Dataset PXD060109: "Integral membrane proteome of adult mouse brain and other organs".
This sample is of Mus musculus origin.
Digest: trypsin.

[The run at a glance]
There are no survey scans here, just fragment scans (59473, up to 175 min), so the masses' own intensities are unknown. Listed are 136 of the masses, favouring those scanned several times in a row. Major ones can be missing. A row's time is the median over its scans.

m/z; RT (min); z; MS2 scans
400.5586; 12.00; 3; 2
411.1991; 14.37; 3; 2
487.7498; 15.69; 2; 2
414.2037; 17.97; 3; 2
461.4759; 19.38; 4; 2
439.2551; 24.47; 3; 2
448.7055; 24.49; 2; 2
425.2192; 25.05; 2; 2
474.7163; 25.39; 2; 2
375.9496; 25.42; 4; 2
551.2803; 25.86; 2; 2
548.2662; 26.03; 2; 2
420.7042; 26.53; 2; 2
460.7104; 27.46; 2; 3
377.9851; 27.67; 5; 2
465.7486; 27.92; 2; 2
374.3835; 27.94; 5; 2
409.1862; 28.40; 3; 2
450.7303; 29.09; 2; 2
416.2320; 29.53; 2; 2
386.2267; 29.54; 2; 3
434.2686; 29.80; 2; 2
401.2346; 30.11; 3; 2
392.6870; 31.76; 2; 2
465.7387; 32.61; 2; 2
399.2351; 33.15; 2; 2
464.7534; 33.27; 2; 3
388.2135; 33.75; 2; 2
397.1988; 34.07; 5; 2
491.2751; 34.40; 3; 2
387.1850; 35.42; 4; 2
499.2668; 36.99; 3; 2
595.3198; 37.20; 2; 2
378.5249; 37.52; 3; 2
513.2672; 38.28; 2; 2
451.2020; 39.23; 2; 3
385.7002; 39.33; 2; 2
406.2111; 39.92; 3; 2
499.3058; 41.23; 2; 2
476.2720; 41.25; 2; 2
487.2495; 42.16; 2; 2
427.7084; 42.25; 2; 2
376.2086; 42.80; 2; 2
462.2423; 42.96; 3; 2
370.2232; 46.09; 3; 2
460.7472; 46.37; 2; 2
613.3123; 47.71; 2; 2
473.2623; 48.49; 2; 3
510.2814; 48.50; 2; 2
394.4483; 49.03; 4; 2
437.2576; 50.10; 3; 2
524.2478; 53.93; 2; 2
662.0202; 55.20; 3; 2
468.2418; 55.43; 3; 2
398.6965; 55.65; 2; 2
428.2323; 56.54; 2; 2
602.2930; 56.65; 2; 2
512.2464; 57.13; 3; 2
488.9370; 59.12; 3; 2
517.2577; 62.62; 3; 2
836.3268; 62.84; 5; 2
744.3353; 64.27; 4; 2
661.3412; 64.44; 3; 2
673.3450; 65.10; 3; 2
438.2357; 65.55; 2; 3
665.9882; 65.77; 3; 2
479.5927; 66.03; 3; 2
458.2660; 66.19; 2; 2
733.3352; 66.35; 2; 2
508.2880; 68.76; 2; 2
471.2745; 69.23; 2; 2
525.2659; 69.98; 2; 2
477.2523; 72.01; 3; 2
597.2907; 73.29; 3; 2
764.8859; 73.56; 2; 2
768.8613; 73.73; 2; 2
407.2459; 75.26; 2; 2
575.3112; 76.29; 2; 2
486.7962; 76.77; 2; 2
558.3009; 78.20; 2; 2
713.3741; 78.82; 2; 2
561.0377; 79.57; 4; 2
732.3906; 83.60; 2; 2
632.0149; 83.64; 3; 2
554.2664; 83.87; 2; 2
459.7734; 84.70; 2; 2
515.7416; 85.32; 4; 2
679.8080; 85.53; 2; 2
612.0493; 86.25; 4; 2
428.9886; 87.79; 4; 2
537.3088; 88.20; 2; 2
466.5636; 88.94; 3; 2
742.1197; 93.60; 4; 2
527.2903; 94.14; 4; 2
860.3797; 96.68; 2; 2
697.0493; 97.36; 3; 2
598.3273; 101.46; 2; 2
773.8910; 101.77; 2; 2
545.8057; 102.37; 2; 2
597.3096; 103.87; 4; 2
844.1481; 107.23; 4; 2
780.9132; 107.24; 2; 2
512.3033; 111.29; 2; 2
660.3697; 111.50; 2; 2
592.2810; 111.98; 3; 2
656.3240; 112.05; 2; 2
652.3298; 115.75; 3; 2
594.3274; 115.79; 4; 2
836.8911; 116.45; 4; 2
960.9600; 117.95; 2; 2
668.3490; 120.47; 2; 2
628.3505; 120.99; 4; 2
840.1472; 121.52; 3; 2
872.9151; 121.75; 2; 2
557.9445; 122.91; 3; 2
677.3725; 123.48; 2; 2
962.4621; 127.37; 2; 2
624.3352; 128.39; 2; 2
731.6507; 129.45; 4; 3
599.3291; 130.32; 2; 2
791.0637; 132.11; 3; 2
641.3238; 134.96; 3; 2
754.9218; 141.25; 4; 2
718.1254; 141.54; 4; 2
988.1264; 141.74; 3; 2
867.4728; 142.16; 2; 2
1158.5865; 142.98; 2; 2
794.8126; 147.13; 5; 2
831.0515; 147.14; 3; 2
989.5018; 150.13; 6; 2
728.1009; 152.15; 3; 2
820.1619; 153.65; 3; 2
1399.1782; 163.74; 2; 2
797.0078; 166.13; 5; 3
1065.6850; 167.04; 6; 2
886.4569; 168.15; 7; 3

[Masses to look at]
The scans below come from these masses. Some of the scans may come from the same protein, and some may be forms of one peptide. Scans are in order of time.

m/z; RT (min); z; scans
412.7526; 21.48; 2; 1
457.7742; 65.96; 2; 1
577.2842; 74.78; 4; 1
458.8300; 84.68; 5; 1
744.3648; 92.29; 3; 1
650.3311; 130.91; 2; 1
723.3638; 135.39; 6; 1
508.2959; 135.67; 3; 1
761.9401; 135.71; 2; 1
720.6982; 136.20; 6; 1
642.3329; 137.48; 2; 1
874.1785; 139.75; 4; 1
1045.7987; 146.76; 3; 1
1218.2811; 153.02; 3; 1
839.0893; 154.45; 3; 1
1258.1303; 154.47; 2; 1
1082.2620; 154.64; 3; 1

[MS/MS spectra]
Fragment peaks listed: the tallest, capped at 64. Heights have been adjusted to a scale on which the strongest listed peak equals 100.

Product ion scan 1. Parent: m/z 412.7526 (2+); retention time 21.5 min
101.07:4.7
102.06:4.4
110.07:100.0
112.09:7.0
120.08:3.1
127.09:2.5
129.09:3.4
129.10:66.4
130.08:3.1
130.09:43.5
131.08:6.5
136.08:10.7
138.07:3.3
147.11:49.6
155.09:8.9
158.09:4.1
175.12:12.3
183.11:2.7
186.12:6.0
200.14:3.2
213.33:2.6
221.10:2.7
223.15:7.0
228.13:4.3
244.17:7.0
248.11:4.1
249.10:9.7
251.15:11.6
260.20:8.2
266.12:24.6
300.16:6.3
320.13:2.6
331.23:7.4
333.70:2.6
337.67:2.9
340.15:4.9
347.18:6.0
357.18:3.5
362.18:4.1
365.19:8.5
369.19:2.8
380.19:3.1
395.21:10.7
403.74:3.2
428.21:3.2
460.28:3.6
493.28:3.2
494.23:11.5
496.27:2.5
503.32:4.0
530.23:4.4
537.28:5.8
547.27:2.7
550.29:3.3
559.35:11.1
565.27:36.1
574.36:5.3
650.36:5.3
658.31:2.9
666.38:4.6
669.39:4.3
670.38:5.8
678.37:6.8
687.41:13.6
Candidate: HLELGKK
Match confidence: tentative
Peak labels: 147.11 -> y1; 574.36 -> y5; 251.15 -> b2; 380.19 -> b3; 493.28 -> b4; 550.29 -> b5; 129.10 -> y1-18; 130.09 -> y1-17; 362.18 -> b3-18; 223.15 -> a2; 300.16 -> internal ELG; 102.06 -> imm. E; 110.07 -> imm. H

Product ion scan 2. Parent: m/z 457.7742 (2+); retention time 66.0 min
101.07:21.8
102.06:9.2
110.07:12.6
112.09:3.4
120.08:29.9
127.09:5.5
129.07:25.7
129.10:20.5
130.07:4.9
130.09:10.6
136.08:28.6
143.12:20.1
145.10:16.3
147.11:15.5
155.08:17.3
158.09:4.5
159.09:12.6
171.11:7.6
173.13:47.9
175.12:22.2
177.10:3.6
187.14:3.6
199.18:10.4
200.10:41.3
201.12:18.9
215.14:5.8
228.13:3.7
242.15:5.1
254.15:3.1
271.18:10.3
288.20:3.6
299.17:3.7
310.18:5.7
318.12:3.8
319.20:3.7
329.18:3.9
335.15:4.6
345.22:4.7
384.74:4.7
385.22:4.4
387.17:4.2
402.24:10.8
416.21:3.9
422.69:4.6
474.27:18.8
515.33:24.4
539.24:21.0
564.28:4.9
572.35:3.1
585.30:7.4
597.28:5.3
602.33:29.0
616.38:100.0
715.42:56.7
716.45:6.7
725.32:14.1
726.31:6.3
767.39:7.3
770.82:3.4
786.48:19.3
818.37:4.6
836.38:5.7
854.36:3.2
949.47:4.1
Candidate: GAAVTLNIR
Match confidence: confident
Peak labels: 175.12 -> y1; 288.20 -> y2; 402.24 -> y3; 515.33 -> y4; 616.38 -> y5; 786.48 -> y7; 129.07 -> b2; 200.10 -> b3; 299.17 -> b4; 158.09 -> y1-17; 271.18 -> y2-17; 385.22 -> y3-17; 384.74 -> y7-18^2+; 101.07 -> a2; 242.15 -> internal AAV; 329.18 -> internal TLN; 112.09 -> imm. R-17

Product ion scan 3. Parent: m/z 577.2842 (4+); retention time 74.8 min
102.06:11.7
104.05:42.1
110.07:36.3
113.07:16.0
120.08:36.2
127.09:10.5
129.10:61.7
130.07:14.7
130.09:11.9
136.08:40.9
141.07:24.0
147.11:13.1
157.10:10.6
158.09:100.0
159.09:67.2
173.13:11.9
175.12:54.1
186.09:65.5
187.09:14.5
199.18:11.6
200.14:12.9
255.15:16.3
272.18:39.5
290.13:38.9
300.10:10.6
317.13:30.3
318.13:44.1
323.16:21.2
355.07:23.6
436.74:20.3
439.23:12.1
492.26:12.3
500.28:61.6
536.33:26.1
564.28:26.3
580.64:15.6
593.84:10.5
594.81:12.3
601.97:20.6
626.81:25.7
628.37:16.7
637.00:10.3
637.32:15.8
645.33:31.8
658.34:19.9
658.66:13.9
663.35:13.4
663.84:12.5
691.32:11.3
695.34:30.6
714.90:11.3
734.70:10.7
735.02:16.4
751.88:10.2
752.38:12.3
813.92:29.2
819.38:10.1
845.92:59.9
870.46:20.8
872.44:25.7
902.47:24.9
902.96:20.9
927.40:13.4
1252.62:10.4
Candidate: NAMWLSTIHHDQPM[Oxidation]KPLDR
Match confidence: confident
Peak labels: 175.12 -> y1; 500.28 -> y4; 628.37 -> y5; 436.74 -> y7^2+; 1252.62 -> y10; 626.81 -> y10^2+; 695.34 -> y11^2+; 751.88 -> y12^2+; 845.92 -> y14^2+; 564.28 -> y14^3+; 902.47 -> y15^2+; 601.97 -> y15^3+; 186.09 -> b2; 317.13 -> b3; 492.26 -> y8-17^2+; 594.81 -> y10-64^2+; 813.92 -> y14-64^2+; 870.46 -> y15-64^2+; 300.10 -> b3-17; 158.09 -> a2; 290.13 -> internal MW-28; 318.13 -> internal MW; 439.23 -> internal STIH; 104.05 -> imm. M; 110.07 -> imm. H; 159.09 -> imm. W

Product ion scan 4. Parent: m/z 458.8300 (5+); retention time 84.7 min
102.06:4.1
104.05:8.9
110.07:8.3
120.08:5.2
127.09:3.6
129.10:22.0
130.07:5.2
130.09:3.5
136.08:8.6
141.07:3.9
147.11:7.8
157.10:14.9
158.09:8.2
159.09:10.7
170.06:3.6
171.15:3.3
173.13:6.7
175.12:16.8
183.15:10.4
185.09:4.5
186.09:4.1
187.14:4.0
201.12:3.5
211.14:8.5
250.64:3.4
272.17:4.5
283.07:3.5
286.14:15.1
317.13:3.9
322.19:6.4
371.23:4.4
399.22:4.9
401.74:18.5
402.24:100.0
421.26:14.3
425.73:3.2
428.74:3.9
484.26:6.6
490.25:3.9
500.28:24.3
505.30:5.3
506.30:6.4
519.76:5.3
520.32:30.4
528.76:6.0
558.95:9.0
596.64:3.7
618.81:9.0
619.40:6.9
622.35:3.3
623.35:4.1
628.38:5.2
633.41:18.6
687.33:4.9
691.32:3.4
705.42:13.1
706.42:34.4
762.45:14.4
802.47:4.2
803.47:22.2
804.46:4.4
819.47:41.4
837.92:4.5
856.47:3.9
Against scan 3, the neutral mass is about 15.99 Da lighter. Shared peaks include that scan's b2, b3, y1, y4 and y5. Shifted by that mass, divided by the ion's charge: that scan's y7^2+ to 428.74, y10^2+ to 618.81, y14^2+ to 837.92, y14^3+ to 558.95, y15^3+ to 596.64.
Candidate: NAMWLSTIHHDQPMKPLDR
Match confidence: confident
Peak labels: 175.12 -> y1; 500.28 -> y4; 250.64 -> y4^2+; 628.38 -> y5; 856.47 -> y7; 428.74 -> y7^2+; 618.81 -> y10^2+; 837.92 -> y14^2+; 558.95 -> y14^3+; 596.64 -> y15^3+; 186.09 -> b2; 317.13 -> b3; 484.26 -> y8-17^2+; 158.09 -> a2; 104.05 -> imm. M; 110.07 -> imm. H; 159.09 -> imm. W
Further peaks fit a co-eluting peptide: VGEIVVFR [z=2] - 157.10 -> b2; 286.14 -> b3; 322.19 -> y2; 399.22 -> b4; 421.26 -> y3; 520.32 -> y4; 633.41 -> y5; 762.45 -> y6; 819.47 -> y7

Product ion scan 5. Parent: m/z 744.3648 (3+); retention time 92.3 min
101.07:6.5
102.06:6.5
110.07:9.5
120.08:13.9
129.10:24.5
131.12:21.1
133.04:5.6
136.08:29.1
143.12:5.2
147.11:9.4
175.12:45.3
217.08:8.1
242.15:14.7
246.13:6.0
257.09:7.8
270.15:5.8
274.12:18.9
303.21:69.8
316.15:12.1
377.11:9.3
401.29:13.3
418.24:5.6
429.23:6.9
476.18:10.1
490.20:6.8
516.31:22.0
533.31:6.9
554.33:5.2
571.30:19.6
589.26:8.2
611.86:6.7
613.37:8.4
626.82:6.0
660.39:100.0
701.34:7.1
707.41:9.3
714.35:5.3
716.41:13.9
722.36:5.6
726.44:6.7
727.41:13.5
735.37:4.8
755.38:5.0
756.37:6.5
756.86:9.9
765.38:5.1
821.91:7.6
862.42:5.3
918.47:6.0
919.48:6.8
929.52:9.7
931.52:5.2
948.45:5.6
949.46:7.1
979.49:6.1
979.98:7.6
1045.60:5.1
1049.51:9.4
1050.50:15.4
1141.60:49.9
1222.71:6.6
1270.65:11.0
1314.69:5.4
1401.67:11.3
Candidate: IC[Carbamidomethyl]SEVLQMEPDNVNALKDR
Match confidence: confident
Peak labels: 175.12 -> y1; 418.24 -> y3; 716.41 -> y6; 929.52 -> y8; 1141.60 -> y10; 571.30 -> y10^2+; 1270.65 -> y11; 1401.67 -> y12; 701.34 -> y12^2+; 765.38 -> y13^2+; 821.91 -> y14^2+; 979.49 -> y17^2+; 274.12 -> b2; 490.20 -> b4; 589.26 -> b5; 626.82 -> y11-18^2+; 756.37 -> y13-18^2+; 756.86 -> y13-17^2+; 1050.50 -> y18-18^2+; 246.13 -> a2; 316.15 -> internal SEV; 377.11 -> internal C[Carbamidomethyl]SE; 429.23 -> internal SEVL; 476.18 -> internal C[Carbamidomethyl]SEV; 101.07 -> imm. Q; 102.06 -> imm. E; 133.04 -> imm. C(cam)

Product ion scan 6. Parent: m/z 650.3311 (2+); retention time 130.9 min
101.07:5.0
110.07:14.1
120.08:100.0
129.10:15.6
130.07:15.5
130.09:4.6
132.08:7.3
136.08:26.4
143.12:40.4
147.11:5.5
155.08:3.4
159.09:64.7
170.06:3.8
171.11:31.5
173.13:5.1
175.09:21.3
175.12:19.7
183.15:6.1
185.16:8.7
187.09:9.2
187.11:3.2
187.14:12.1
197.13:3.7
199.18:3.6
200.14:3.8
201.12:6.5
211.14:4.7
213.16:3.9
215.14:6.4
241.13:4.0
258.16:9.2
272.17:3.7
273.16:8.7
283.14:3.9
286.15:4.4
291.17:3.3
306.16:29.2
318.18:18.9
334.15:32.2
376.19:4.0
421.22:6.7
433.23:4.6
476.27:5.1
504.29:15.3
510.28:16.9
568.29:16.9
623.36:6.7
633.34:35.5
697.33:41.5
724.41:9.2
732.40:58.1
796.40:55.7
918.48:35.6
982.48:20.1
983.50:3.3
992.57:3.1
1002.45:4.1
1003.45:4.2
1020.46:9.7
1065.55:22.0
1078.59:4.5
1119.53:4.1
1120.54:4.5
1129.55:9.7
Candidate: AVFWVEFVM[Oxidation]R
Match confidence: confident
Peak labels: 175.12 -> y1; 421.22 -> y3; 568.29 -> y4; 697.33 -> y5; 796.40 -> y6; 982.48 -> y7; 1129.55 -> y8; 171.11 -> b2; 318.18 -> b3; 504.29 -> y4-64; 633.34 -> y5-64; 732.40 -> y6-64; 918.48 -> y7-64; 1065.55 -> y8-64; 143.12 -> a2; 258.16 -> internal WV-28; 286.15 -> internal WV; 306.16 -> internal FW-28; 334.15 -> internal FW; 376.19 -> internal VEF; 433.23 -> internal VFW; 120.08 -> imm. F; 159.09 -> imm. W

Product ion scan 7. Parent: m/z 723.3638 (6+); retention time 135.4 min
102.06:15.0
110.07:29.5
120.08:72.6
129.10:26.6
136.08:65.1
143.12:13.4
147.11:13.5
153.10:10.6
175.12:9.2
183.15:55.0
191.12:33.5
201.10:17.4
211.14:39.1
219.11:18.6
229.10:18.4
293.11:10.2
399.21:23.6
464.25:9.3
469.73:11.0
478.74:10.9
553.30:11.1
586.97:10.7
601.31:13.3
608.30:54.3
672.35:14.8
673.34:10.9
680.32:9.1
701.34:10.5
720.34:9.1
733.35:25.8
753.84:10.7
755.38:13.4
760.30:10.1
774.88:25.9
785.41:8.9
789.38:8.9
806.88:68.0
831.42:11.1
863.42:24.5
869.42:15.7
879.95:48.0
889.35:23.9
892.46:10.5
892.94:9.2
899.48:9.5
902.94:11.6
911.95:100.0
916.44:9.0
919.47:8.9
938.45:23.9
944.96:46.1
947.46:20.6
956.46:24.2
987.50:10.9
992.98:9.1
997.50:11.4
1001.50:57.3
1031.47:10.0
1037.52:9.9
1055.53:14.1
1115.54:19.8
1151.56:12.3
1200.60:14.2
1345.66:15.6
Candidate: AFITHGGANSVYEAIYHGIPMIGIPLFGEQHDNIAHM[Oxidation]VAK
Match confidence: confident
Peak labels: 147.11 -> y1; 464.25 -> y4; 601.31 -> y5; 672.35 -> y6; 899.48 -> y8; 1151.56 -> y10; 733.35 -> y13^2+; 806.88 -> y14^2+; 863.42 -> y15^2+; 911.95 -> y16^2+; 608.30 -> y16^3+; 219.11 -> b2; 755.38 -> b8; 869.42 -> b9; 956.46 -> b10; 478.74 -> b10^2+; 1055.53 -> b11; 916.44 -> b17^2+; 944.96 -> b18^2+; 1001.50 -> b19^2+; 1115.54 -> b21^2+; 1200.60 -> b23^2+; 129.10 -> y1-18; 701.34 -> y13-64^2+; 774.88 -> y14-64^2+; 831.42 -> y15-64^2+; 879.95 -> y16-64^2+; 902.94 -> y16-18^2+; 201.10 -> b2-18; 938.45 -> b10-18; 469.73 -> b10-18^2+; 1037.52 -> b11-18; 992.98 -> b19-17^2+; 191.12 -> a2; 183.15 -> internal IP-28; 211.14 -> internal IP; 229.10 -> internal PM; 293.11 -> internal YE; 399.21 -> internal GIPM; 102.06 -> imm. E; 110.07 -> imm. H; 120.08 -> imm. F; 136.08 -> imm. Y

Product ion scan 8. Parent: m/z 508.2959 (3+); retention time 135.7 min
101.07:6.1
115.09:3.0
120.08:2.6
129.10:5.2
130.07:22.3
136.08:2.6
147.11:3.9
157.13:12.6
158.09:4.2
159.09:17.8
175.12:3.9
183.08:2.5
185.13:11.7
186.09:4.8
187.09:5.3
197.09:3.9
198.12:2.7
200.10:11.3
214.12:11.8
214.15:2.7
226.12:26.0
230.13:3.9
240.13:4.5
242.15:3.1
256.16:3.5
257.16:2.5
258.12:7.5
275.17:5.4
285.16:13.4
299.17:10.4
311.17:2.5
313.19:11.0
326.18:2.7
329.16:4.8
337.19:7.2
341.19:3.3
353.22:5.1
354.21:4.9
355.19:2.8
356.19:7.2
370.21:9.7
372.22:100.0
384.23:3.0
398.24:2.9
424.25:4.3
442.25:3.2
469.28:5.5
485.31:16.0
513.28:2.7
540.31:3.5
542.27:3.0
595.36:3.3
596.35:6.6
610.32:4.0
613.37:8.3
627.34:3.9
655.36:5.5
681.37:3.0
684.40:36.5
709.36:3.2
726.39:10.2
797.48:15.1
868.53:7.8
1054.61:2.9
Candidate: VNAIAWALAQIPQK
Match confidence: confident
Peak labels: 147.11 -> y1; 275.17 -> y2; 372.22 -> y3; 485.31 -> y4; 613.37 -> y5; 684.40 -> y6; 797.48 -> y7; 868.53 -> y8; 1054.61 -> y9; 214.12 -> b2; 285.16 -> b3; 398.24 -> b4; 469.28 -> b5; 655.36 -> b6; 726.39 -> b7; 129.10 -> y1-18; 354.21 -> y3-18; 355.19 -> y3-17; 596.35 -> y5-17; 197.09 -> b2-17; 709.36 -> b7-17; 257.16 -> a3; 157.13 -> internal AI-28; 158.09 -> internal NA-28; 185.13 -> internal AI; 186.09 -> internal NA; 198.12 -> internal PQ-28; 200.10 -> internal AQ; 214.15 -> internal QI-28; 226.12 -> internal PQ; 242.15 -> internal QI; 256.16 -> internal AIA; 299.17 -> internal NAI; 313.19 -> internal LAQ; 329.16 -> internal AWA; 370.21 -> internal NAIA; 384.23 -> internal ALAQ; 442.25 -> internal AIAW; 101.07 -> imm. Q; 159.09 -> imm. W

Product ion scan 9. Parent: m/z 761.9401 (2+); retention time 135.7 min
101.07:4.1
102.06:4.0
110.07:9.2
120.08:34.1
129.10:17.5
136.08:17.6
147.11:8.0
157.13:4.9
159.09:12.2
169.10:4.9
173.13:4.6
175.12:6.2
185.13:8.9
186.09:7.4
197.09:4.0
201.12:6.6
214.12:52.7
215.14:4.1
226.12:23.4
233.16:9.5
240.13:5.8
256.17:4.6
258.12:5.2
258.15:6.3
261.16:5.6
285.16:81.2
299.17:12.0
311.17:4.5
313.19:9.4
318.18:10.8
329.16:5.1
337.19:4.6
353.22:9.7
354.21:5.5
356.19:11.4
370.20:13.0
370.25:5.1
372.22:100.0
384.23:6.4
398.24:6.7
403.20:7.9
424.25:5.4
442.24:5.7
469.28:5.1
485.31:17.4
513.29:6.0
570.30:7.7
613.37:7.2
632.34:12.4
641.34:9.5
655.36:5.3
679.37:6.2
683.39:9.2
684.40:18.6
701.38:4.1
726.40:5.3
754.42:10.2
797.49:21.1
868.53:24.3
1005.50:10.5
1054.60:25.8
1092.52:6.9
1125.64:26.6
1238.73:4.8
Same neutral mass as scan 8, in a different charge state and at about the same time. Shared peaks include scan 8's y1, y3, y4, y5, y6, y7, y8 and y9.
Candidate: VNAIAWALAQIPQK
Match confidence: confident
Peak labels: 147.11 -> y1; 372.22 -> y3; 485.31 -> y4; 613.37 -> y5; 684.40 -> y6; 797.49 -> y7; 868.53 -> y8; 1054.60 -> y9; 1125.64 -> y10; 1238.73 -> y11; 214.12 -> b2; 285.16 -> b3; 398.24 -> b4; 469.28 -> b5; 726.40 -> b7; 129.10 -> y1-18; 258.15 -> y2-17; 354.21 -> y3-18; 197.09 -> b2-17; 370.25 -> a4; 157.13 -> internal AI-28; 185.13 -> internal AI; 186.09 -> internal NA; 226.12 -> internal PQ; 256.17 -> internal AIA; 299.17 -> internal NAI; 313.19 -> internal LAQ; 329.16 -> internal AWA; 101.07 -> imm. Q; 159.09 -> imm. W

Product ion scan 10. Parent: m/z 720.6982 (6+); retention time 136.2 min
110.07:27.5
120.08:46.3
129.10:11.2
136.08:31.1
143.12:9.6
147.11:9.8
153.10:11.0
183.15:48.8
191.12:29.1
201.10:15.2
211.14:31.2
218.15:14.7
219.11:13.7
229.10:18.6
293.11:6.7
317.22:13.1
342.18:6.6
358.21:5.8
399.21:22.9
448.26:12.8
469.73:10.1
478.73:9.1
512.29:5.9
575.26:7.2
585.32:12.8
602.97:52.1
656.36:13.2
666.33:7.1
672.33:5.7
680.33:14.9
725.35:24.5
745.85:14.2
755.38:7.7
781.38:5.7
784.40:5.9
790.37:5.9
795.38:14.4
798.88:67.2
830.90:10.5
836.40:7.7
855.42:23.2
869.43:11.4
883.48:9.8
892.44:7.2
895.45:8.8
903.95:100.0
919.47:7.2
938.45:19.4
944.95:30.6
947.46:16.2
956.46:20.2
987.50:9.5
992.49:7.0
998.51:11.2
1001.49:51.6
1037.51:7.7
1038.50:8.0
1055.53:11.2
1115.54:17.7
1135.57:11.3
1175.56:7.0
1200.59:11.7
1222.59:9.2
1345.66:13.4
Relative to scan 7, this peptide measures about 15.99 Da lighter. The peaks in common include that scan's b10, b10^2+, b11, b18^2+, b19^2+, b21^2+, b23^2+ and y1. Moved by the same mass: that scan's y4 to 448.26, y5 to 585.32, y6 to 656.36, y8 to 883.48, y10 to 1135.57.
Candidate: AFITHGGANSVYEAIYHGIPMIGIPLFGEQHDNIAHMVAK
Match confidence: confident
Peak labels: 147.11 -> y1; 218.15 -> y2; 317.22 -> y3; 448.26 -> y4; 585.32 -> y5; 656.36 -> y6; 883.48 -> y8; 998.51 -> y9; 1135.57 -> y10; 725.35 -> y13^2+; 798.88 -> y14^2+; 855.42 -> y15^2+; 903.95 -> y16^2+; 602.97 -> y16^3+; 219.11 -> b2; 755.38 -> b8; 869.43 -> b9; 956.46 -> b10; 478.73 -> b10^2+; 1055.53 -> b11; 944.95 -> b18^2+; 1001.49 -> b19^2+; 1115.54 -> b21^2+; 1200.59 -> b23^2+; 129.10 -> y1-18; 790.37 -> y14-17^2+; 895.45 -> y16-17^2+; 201.10 -> b2-18; 666.33 -> b7-18; 938.45 -> b10-18; 469.73 -> b10-18^2+; 1037.51 -> b11-18; 1038.50 -> b11-17; 992.49 -> b19-18^2+; 191.12 -> a2; 183.15 -> internal IP-28; 211.14 -> internal IP; 229.10 -> internal PM; 293.11 -> internal YE; 342.18 -> internal IPM; 358.21 -> internal PLF; 399.21 -> internal GIPM; 512.29 -> internal PMIGI; 110.07 -> imm. H; 120.08 -> imm. F; 136.08 -> imm. Y

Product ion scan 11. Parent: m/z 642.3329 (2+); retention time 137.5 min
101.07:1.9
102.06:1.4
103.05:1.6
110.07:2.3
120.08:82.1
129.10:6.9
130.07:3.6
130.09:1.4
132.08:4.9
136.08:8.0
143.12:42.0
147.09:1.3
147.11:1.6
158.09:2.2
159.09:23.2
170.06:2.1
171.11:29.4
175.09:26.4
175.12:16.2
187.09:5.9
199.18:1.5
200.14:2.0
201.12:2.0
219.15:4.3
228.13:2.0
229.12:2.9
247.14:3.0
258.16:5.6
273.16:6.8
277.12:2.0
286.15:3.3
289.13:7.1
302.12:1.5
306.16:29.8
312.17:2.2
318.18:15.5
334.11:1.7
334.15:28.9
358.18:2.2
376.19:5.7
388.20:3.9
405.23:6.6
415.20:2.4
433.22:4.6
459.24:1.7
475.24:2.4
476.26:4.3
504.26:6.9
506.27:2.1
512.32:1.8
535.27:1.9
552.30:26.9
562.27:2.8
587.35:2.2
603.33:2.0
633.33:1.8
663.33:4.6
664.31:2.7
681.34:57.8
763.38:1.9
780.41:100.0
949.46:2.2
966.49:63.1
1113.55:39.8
Relative to scan 6, the neutral mass is about 16.00 Da lighter. The peaks in common include that scan's b2, b3 and y1. Moved by the same mass: that scan's y3 to 405.23, y4 to 552.30, y5 to 681.34, y6 to 780.41, y7 to 966.49.
Candidate: AVFWVEFVMR
Match confidence: confident
Peak labels: 175.12 -> y1; 306.16 -> y2; 405.23 -> y3; 552.30 -> y4; 681.34 -> y5; 780.41 -> y6; 966.49 -> y7; 1113.55 -> y8; 171.11 -> b2; 318.18 -> b3; 504.26 -> b4; 603.33 -> b5; 158.09 -> y1-17; 289.13 -> y2-17; 388.20 -> y3-17; 535.27 -> y4-17; 663.33 -> y5-18; 664.31 -> y5-17; 763.38 -> y6-17; 949.46 -> y7-17; 143.12 -> a2; 476.26 -> a4; 201.12 -> internal VE-28; 219.15 -> internal VF-28; 229.12 -> internal VE; 247.14 -> internal VF; 258.16 -> internal WV-28; 277.12 -> internal EF; 286.15 -> internal WV; 334.15 -> internal FW; 358.18 -> internal VEF-18; 376.19 -> internal VEF; 415.20 -> internal WVE; 433.22 -> internal VFW; 562.27 -> internal FWVE; 102.06 -> imm. E; 120.08 -> imm. F; 159.09 -> imm. W

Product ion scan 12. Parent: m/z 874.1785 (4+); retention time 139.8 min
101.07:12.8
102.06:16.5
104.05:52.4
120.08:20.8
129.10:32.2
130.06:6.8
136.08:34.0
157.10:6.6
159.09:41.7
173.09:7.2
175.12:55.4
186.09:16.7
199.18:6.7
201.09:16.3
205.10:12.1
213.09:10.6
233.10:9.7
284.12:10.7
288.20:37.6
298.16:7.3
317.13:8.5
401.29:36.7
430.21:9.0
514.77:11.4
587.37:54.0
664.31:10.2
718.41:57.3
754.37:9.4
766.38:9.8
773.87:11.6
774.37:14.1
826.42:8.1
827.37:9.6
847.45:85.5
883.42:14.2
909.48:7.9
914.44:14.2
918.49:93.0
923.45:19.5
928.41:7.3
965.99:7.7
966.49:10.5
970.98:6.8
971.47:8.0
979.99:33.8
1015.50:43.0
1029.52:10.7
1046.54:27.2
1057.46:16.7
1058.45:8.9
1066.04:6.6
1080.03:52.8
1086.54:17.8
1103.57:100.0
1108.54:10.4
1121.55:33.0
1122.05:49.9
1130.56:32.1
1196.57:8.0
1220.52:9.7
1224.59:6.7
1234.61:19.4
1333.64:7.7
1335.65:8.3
Candidate: KWDSFYTEYLGRPTTLAETMGQAEMWLIR
Match confidence: confident
Peak labels: 175.12 -> y1; 288.20 -> y2; 401.29 -> y3; 587.37 -> y4; 718.41 -> y5; 847.45 -> y6; 918.49 -> y7; 1046.54 -> y8; 1103.57 -> y9; 1234.61 -> y10; 1335.65 -> y11; 430.21 -> b3; 664.31 -> b5; 827.37 -> b6; 928.41 -> b7; 1057.46 -> b8; 1220.52 -> b9; 773.87 -> b12^2+; 923.45 -> b15^2+; 979.99 -> b16^2+; 1015.50 -> b17^2+; 1080.03 -> b18^2+; 1130.56 -> b19^2+; 1029.52 -> y8-17; 514.77 -> y8-18^2+; 1086.54 -> y9-17; 298.16 -> b2-17; 914.44 -> b15-18^2+; 970.98 -> b16-18^2+; 971.47 -> b16-17^2+; 1121.55 -> b19-18^2+; 1122.05 -> b19-17^2+; 173.09 -> internal AE-28; 186.09 -> internal GQ; 201.09 -> internal AE; 205.10 -> internal TM-28; 233.10 -> internal TM; 317.13 -> internal MGQ; 101.07 -> imm. Q; 102.06 -> imm. E; 104.05 -> imm. M; 120.08 -> imm. F; 136.08 -> imm. Y; 159.09 -> imm. W; 774.37 -> b12^2+ isotope

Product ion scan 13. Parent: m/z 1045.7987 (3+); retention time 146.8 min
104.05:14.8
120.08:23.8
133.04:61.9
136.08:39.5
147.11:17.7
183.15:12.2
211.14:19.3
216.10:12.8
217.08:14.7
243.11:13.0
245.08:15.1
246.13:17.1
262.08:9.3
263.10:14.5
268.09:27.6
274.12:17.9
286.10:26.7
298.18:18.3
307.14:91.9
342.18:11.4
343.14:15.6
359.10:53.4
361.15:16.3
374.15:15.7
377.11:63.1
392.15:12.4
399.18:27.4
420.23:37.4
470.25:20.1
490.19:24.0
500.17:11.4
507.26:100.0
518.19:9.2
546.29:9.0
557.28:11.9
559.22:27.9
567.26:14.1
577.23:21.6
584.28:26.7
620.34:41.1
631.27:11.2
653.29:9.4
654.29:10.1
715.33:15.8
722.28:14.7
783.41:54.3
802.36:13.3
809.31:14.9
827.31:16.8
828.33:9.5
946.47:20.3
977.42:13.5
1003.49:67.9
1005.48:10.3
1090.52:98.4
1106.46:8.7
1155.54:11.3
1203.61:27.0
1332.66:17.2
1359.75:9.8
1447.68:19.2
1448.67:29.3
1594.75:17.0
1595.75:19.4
Candidate: DTC[Carbamidomethyl]LSYSPLMQNMFDELSGYYLSLC[Carbamidomethyl]K
Match confidence: confident
Peak labels: 147.11 -> y1; 307.14 -> y2; 420.23 -> y3; 507.26 -> y4; 620.34 -> y5; 783.41 -> y6; 946.47 -> y7; 1003.49 -> y8; 1090.52 -> y9; 1203.61 -> y10; 1332.66 -> y11; 1447.68 -> y12; 1594.75 -> y13; 217.08 -> b2; 377.11 -> b3; 490.19 -> b4; 577.23 -> b5; 715.33 -> y12-18^2+; 359.10 -> b3-18; 559.22 -> b5-18; 722.28 -> b6-18; 809.31 -> b7-18; 183.15 -> internal PL-28; 211.14 -> internal PL; 243.11 -> internal QN; 245.08 -> internal DE; 246.13 -> internal C[Carbamidomethyl]L-28; 262.08 -> internal TC[Carbamidomethyl]; 263.10 -> internal FD; 274.12 -> internal C[Carbamidomethyl]L; 298.18 -> internal SPL; 342.18 -> internal PLM; 343.14 -> internal C[Carbamidomethyl]LS-18; 361.15 -> internal C[Carbamidomethyl]LS; 374.15 -> internal MQN; 392.15 -> internal FDE; 104.05 -> imm. M; 120.08 -> imm. F; 133.04 -> imm. C(cam); 136.08 -> imm. Y; 1448.67 -> y12 isotope; 1595.75 -> y13 isotope

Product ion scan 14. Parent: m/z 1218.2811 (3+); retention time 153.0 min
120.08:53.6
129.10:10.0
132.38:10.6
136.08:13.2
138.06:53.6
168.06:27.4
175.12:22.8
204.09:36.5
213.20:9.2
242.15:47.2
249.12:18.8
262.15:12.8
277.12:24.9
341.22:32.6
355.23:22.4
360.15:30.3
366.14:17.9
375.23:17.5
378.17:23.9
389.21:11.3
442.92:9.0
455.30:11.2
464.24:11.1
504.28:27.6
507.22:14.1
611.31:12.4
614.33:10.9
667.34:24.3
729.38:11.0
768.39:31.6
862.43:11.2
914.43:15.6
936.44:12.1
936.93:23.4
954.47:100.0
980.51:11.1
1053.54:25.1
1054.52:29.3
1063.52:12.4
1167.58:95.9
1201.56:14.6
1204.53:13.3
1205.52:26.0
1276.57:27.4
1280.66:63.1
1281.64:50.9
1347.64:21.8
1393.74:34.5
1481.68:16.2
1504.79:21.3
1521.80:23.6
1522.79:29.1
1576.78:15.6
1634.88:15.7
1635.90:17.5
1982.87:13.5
Candidate: FETFPTSVTKDDLENFFIQLLNVWTYELSR
Match confidence: confident
Peak labels: 175.12 -> y1; 262.15 -> y2; 375.23 -> y3; 504.28 -> y4; 667.34 -> y5; 768.39 -> y6; 954.47 -> y7; 1053.54 -> y8; 1167.58 -> y9; 1280.66 -> y10; 1393.74 -> y11; 1521.80 -> y12; 1634.88 -> y13; 277.12 -> b2; 378.17 -> b3; 936.44 -> b16^2+; 1504.79 -> y12-17; 360.15 -> b3-18; 507.22 -> b4-18; 249.12 -> a2; 355.23 -> internal IQL; 120.08 -> imm. F; 136.08 -> imm. Y; 1522.79 -> y12 isotope; 1635.90 -> y13 isotope
Further peaks fit a co-eluting peptide: GALVLGYEGWLAGYQMNFETSK [z=2] - 242.15 -> b3; 341.22 -> b4; 464.24 -> y4; 611.31 -> y5; 1204.53 -> y10

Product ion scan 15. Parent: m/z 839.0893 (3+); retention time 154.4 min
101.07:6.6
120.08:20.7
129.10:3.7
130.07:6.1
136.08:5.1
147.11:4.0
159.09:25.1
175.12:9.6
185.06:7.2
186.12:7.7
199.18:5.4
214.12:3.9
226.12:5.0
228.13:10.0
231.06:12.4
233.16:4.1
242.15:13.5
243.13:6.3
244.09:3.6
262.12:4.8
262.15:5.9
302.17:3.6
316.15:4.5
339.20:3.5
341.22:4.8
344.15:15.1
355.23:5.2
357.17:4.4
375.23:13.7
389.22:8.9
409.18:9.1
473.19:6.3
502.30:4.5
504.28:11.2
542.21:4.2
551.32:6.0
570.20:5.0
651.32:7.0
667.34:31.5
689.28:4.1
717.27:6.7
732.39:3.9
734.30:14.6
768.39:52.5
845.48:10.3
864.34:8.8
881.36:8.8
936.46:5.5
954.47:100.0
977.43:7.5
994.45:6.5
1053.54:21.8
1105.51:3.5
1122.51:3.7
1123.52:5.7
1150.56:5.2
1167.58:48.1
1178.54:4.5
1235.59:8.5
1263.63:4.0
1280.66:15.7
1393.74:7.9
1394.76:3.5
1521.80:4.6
Compared with scan 14, this peptide measures about 1137.58 Da lighter. Recurring here: that scan's y5, y6, y7, y8, y9, y10, y11 and y12.
Candidate: DDLENFFIQLLNVWTYELSR
Match confidence: confident
Peak labels: 175.12 -> y1; 262.15 -> y2; 375.23 -> y3; 504.28 -> y4; 667.34 -> y5; 768.39 -> y6; 954.47 -> y7; 1053.54 -> y8; 1167.58 -> y9; 1280.66 -> y10; 1393.74 -> y11; 1521.80 -> y12; 231.06 -> b2; 344.15 -> b3; 473.19 -> b4; 734.30 -> b6; 881.36 -> b7; 994.45 -> b8; 1122.51 -> b9; 1235.59 -> b10; 936.46 -> y7-18; 1150.56 -> y9-17; 1263.63 -> y10-17; 570.20 -> b5-17; 717.27 -> b6-17; 864.34 -> b7-17; 977.43 -> b8-17; 316.15 -> a3; 186.12 -> internal NV-28; 214.12 -> internal NV; 228.13 -> internal LN; 242.15 -> internal IQ; 243.13 -> internal LE; 244.09 -> internal EN; 262.12 -> internal NF; 341.22 -> internal LLN; 355.23 -> internal IQL; 357.17 -> internal LEN; 389.22 -> internal FIQ; 502.30 -> internal FIQL; 101.07 -> imm. Q; 120.08 -> imm. F; 136.08 -> imm. Y; 159.09 -> imm. W

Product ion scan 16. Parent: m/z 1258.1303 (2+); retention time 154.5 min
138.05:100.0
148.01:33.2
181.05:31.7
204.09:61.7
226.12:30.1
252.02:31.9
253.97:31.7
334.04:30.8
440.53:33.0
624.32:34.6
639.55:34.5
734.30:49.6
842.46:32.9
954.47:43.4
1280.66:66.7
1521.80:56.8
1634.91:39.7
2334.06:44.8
The same neutral mass as scan 15, at another charge and at about the same time. The peaks in common include that scan's b6, y7, y10 and y12.
Candidate: DDLENFFIQLLNVWTYELSR
Match confidence: fairly confident
Peak labels: 954.47 -> y7; 1280.66 -> y10; 1521.80 -> y12; 1634.91 -> y13; 734.30 -> b6

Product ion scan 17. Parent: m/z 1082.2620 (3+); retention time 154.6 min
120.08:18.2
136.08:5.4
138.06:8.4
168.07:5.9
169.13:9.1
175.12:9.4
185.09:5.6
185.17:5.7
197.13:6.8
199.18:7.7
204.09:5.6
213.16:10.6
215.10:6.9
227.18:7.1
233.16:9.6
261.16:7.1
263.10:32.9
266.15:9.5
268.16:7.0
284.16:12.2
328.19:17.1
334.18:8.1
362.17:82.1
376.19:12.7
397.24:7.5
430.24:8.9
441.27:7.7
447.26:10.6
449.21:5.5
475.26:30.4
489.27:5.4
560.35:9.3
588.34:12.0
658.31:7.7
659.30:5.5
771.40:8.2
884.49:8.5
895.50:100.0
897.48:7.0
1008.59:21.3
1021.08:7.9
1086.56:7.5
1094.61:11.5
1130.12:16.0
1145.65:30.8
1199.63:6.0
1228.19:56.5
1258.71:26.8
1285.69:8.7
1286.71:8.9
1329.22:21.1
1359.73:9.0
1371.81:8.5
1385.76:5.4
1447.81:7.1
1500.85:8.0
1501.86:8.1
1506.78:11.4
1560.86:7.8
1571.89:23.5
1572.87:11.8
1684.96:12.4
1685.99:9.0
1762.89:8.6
Candidate: FDVLLSDPVAFGGELIAELLHIPFLYSLR
Match confidence: confident
Peak labels: 175.12 -> y1; 895.50 -> y7; 1008.59 -> y8; 1145.65 -> y9; 1371.81 -> y11; 1500.85 -> y12; 1571.89 -> y13; 1021.08 -> y18^2+; 1094.61 -> y19^2+; 1130.12 -> y20^2+; 1228.19 -> y22^2+; 1285.69 -> y23^2+; 1329.22 -> y24^2+; 1385.76 -> y25^2+; 263.10 -> b2; 362.17 -> b3; 475.26 -> b4; 588.34 -> b5; 334.18 -> a3; 447.26 -> a4; 560.35 -> a5; 169.13 -> internal PV-28; 185.17 -> internal VL-28; 197.13 -> internal PV; 199.18 -> internal LL-28; 213.16 -> internal VL; 215.10 -> internal DV; 227.18 -> internal LL; 233.16 -> internal FL-28; 261.16 -> internal FL; 268.16 -> internal PVA; 328.19 -> internal DVL; 441.27 -> internal DVLL; 120.08 -> imm. F; 136.08 -> imm. Y; 1501.86 -> y12 isotope

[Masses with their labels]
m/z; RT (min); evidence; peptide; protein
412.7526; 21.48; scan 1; HLELGKK (uncertain); Dnajc3, if the peptide is right
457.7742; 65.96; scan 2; GAAVTLNIR; Ugt2b37
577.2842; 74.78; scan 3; NAMWLSTIHHDQPM[Oxidation]KPLDR; Ugt2b37
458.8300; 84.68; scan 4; NAMWLSTIHHDQPMKPLDR; Ugt2b37
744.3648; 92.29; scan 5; IC[Carbamidomethyl]SEVLQMEPDNVNALKDR; Dnajc3
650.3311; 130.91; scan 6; AVFWVEFVM[Oxidation]R; Ugt2b37
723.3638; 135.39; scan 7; AFITHGGANSVYEAIYHGIPMIGIPLFGEQHDNIAHM[Oxidation]VAK; Ugt2b37
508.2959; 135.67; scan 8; VNAIAWALAQIPQK; Ugt2b37
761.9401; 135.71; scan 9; VNAIAWALAQIPQK; Ugt2b37
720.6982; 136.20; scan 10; AFITHGGANSVYEAIYHGIPMIGIPLFGEQHDNIAHMVAK; Ugt2b37
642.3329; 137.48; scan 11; AVFWVEFVMR; Ugt2b37
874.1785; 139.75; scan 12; KWDSFYTEYLGRPTTLAETMGQAEMWLIR; Ugt2b37
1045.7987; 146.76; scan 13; DTC[Carbamidomethyl]LSYSPLMQNMFDELSGYYLSLC[Carbamidomethyl]K; Ugt2b37
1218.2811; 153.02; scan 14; FETFPTSVTKDDLENFFIQLLNVWTYELSR; Ugt2b37
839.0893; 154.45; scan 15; DDLENFFIQLLNVWTYELSR; Ugt2b37
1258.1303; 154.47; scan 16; DDLENFFIQLLNVWTYELSR; Ugt2b37
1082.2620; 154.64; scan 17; FDVLLSDPVAFGGELIAELLHIPFLYSLR; Ugt2b37

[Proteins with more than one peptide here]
- Scans 2, 3, 4, 6, 7, 8, 9, 10, 11, 12, 13, 14, 15, 16 and 17: 10 peptides of UDP-glucuronosyltransferase (Ugt2b37, Q8VCN3). These scans cover residues 74-129, 146-174, 232-260, 322-335, 371-419 and 442-470 of its 530 residues.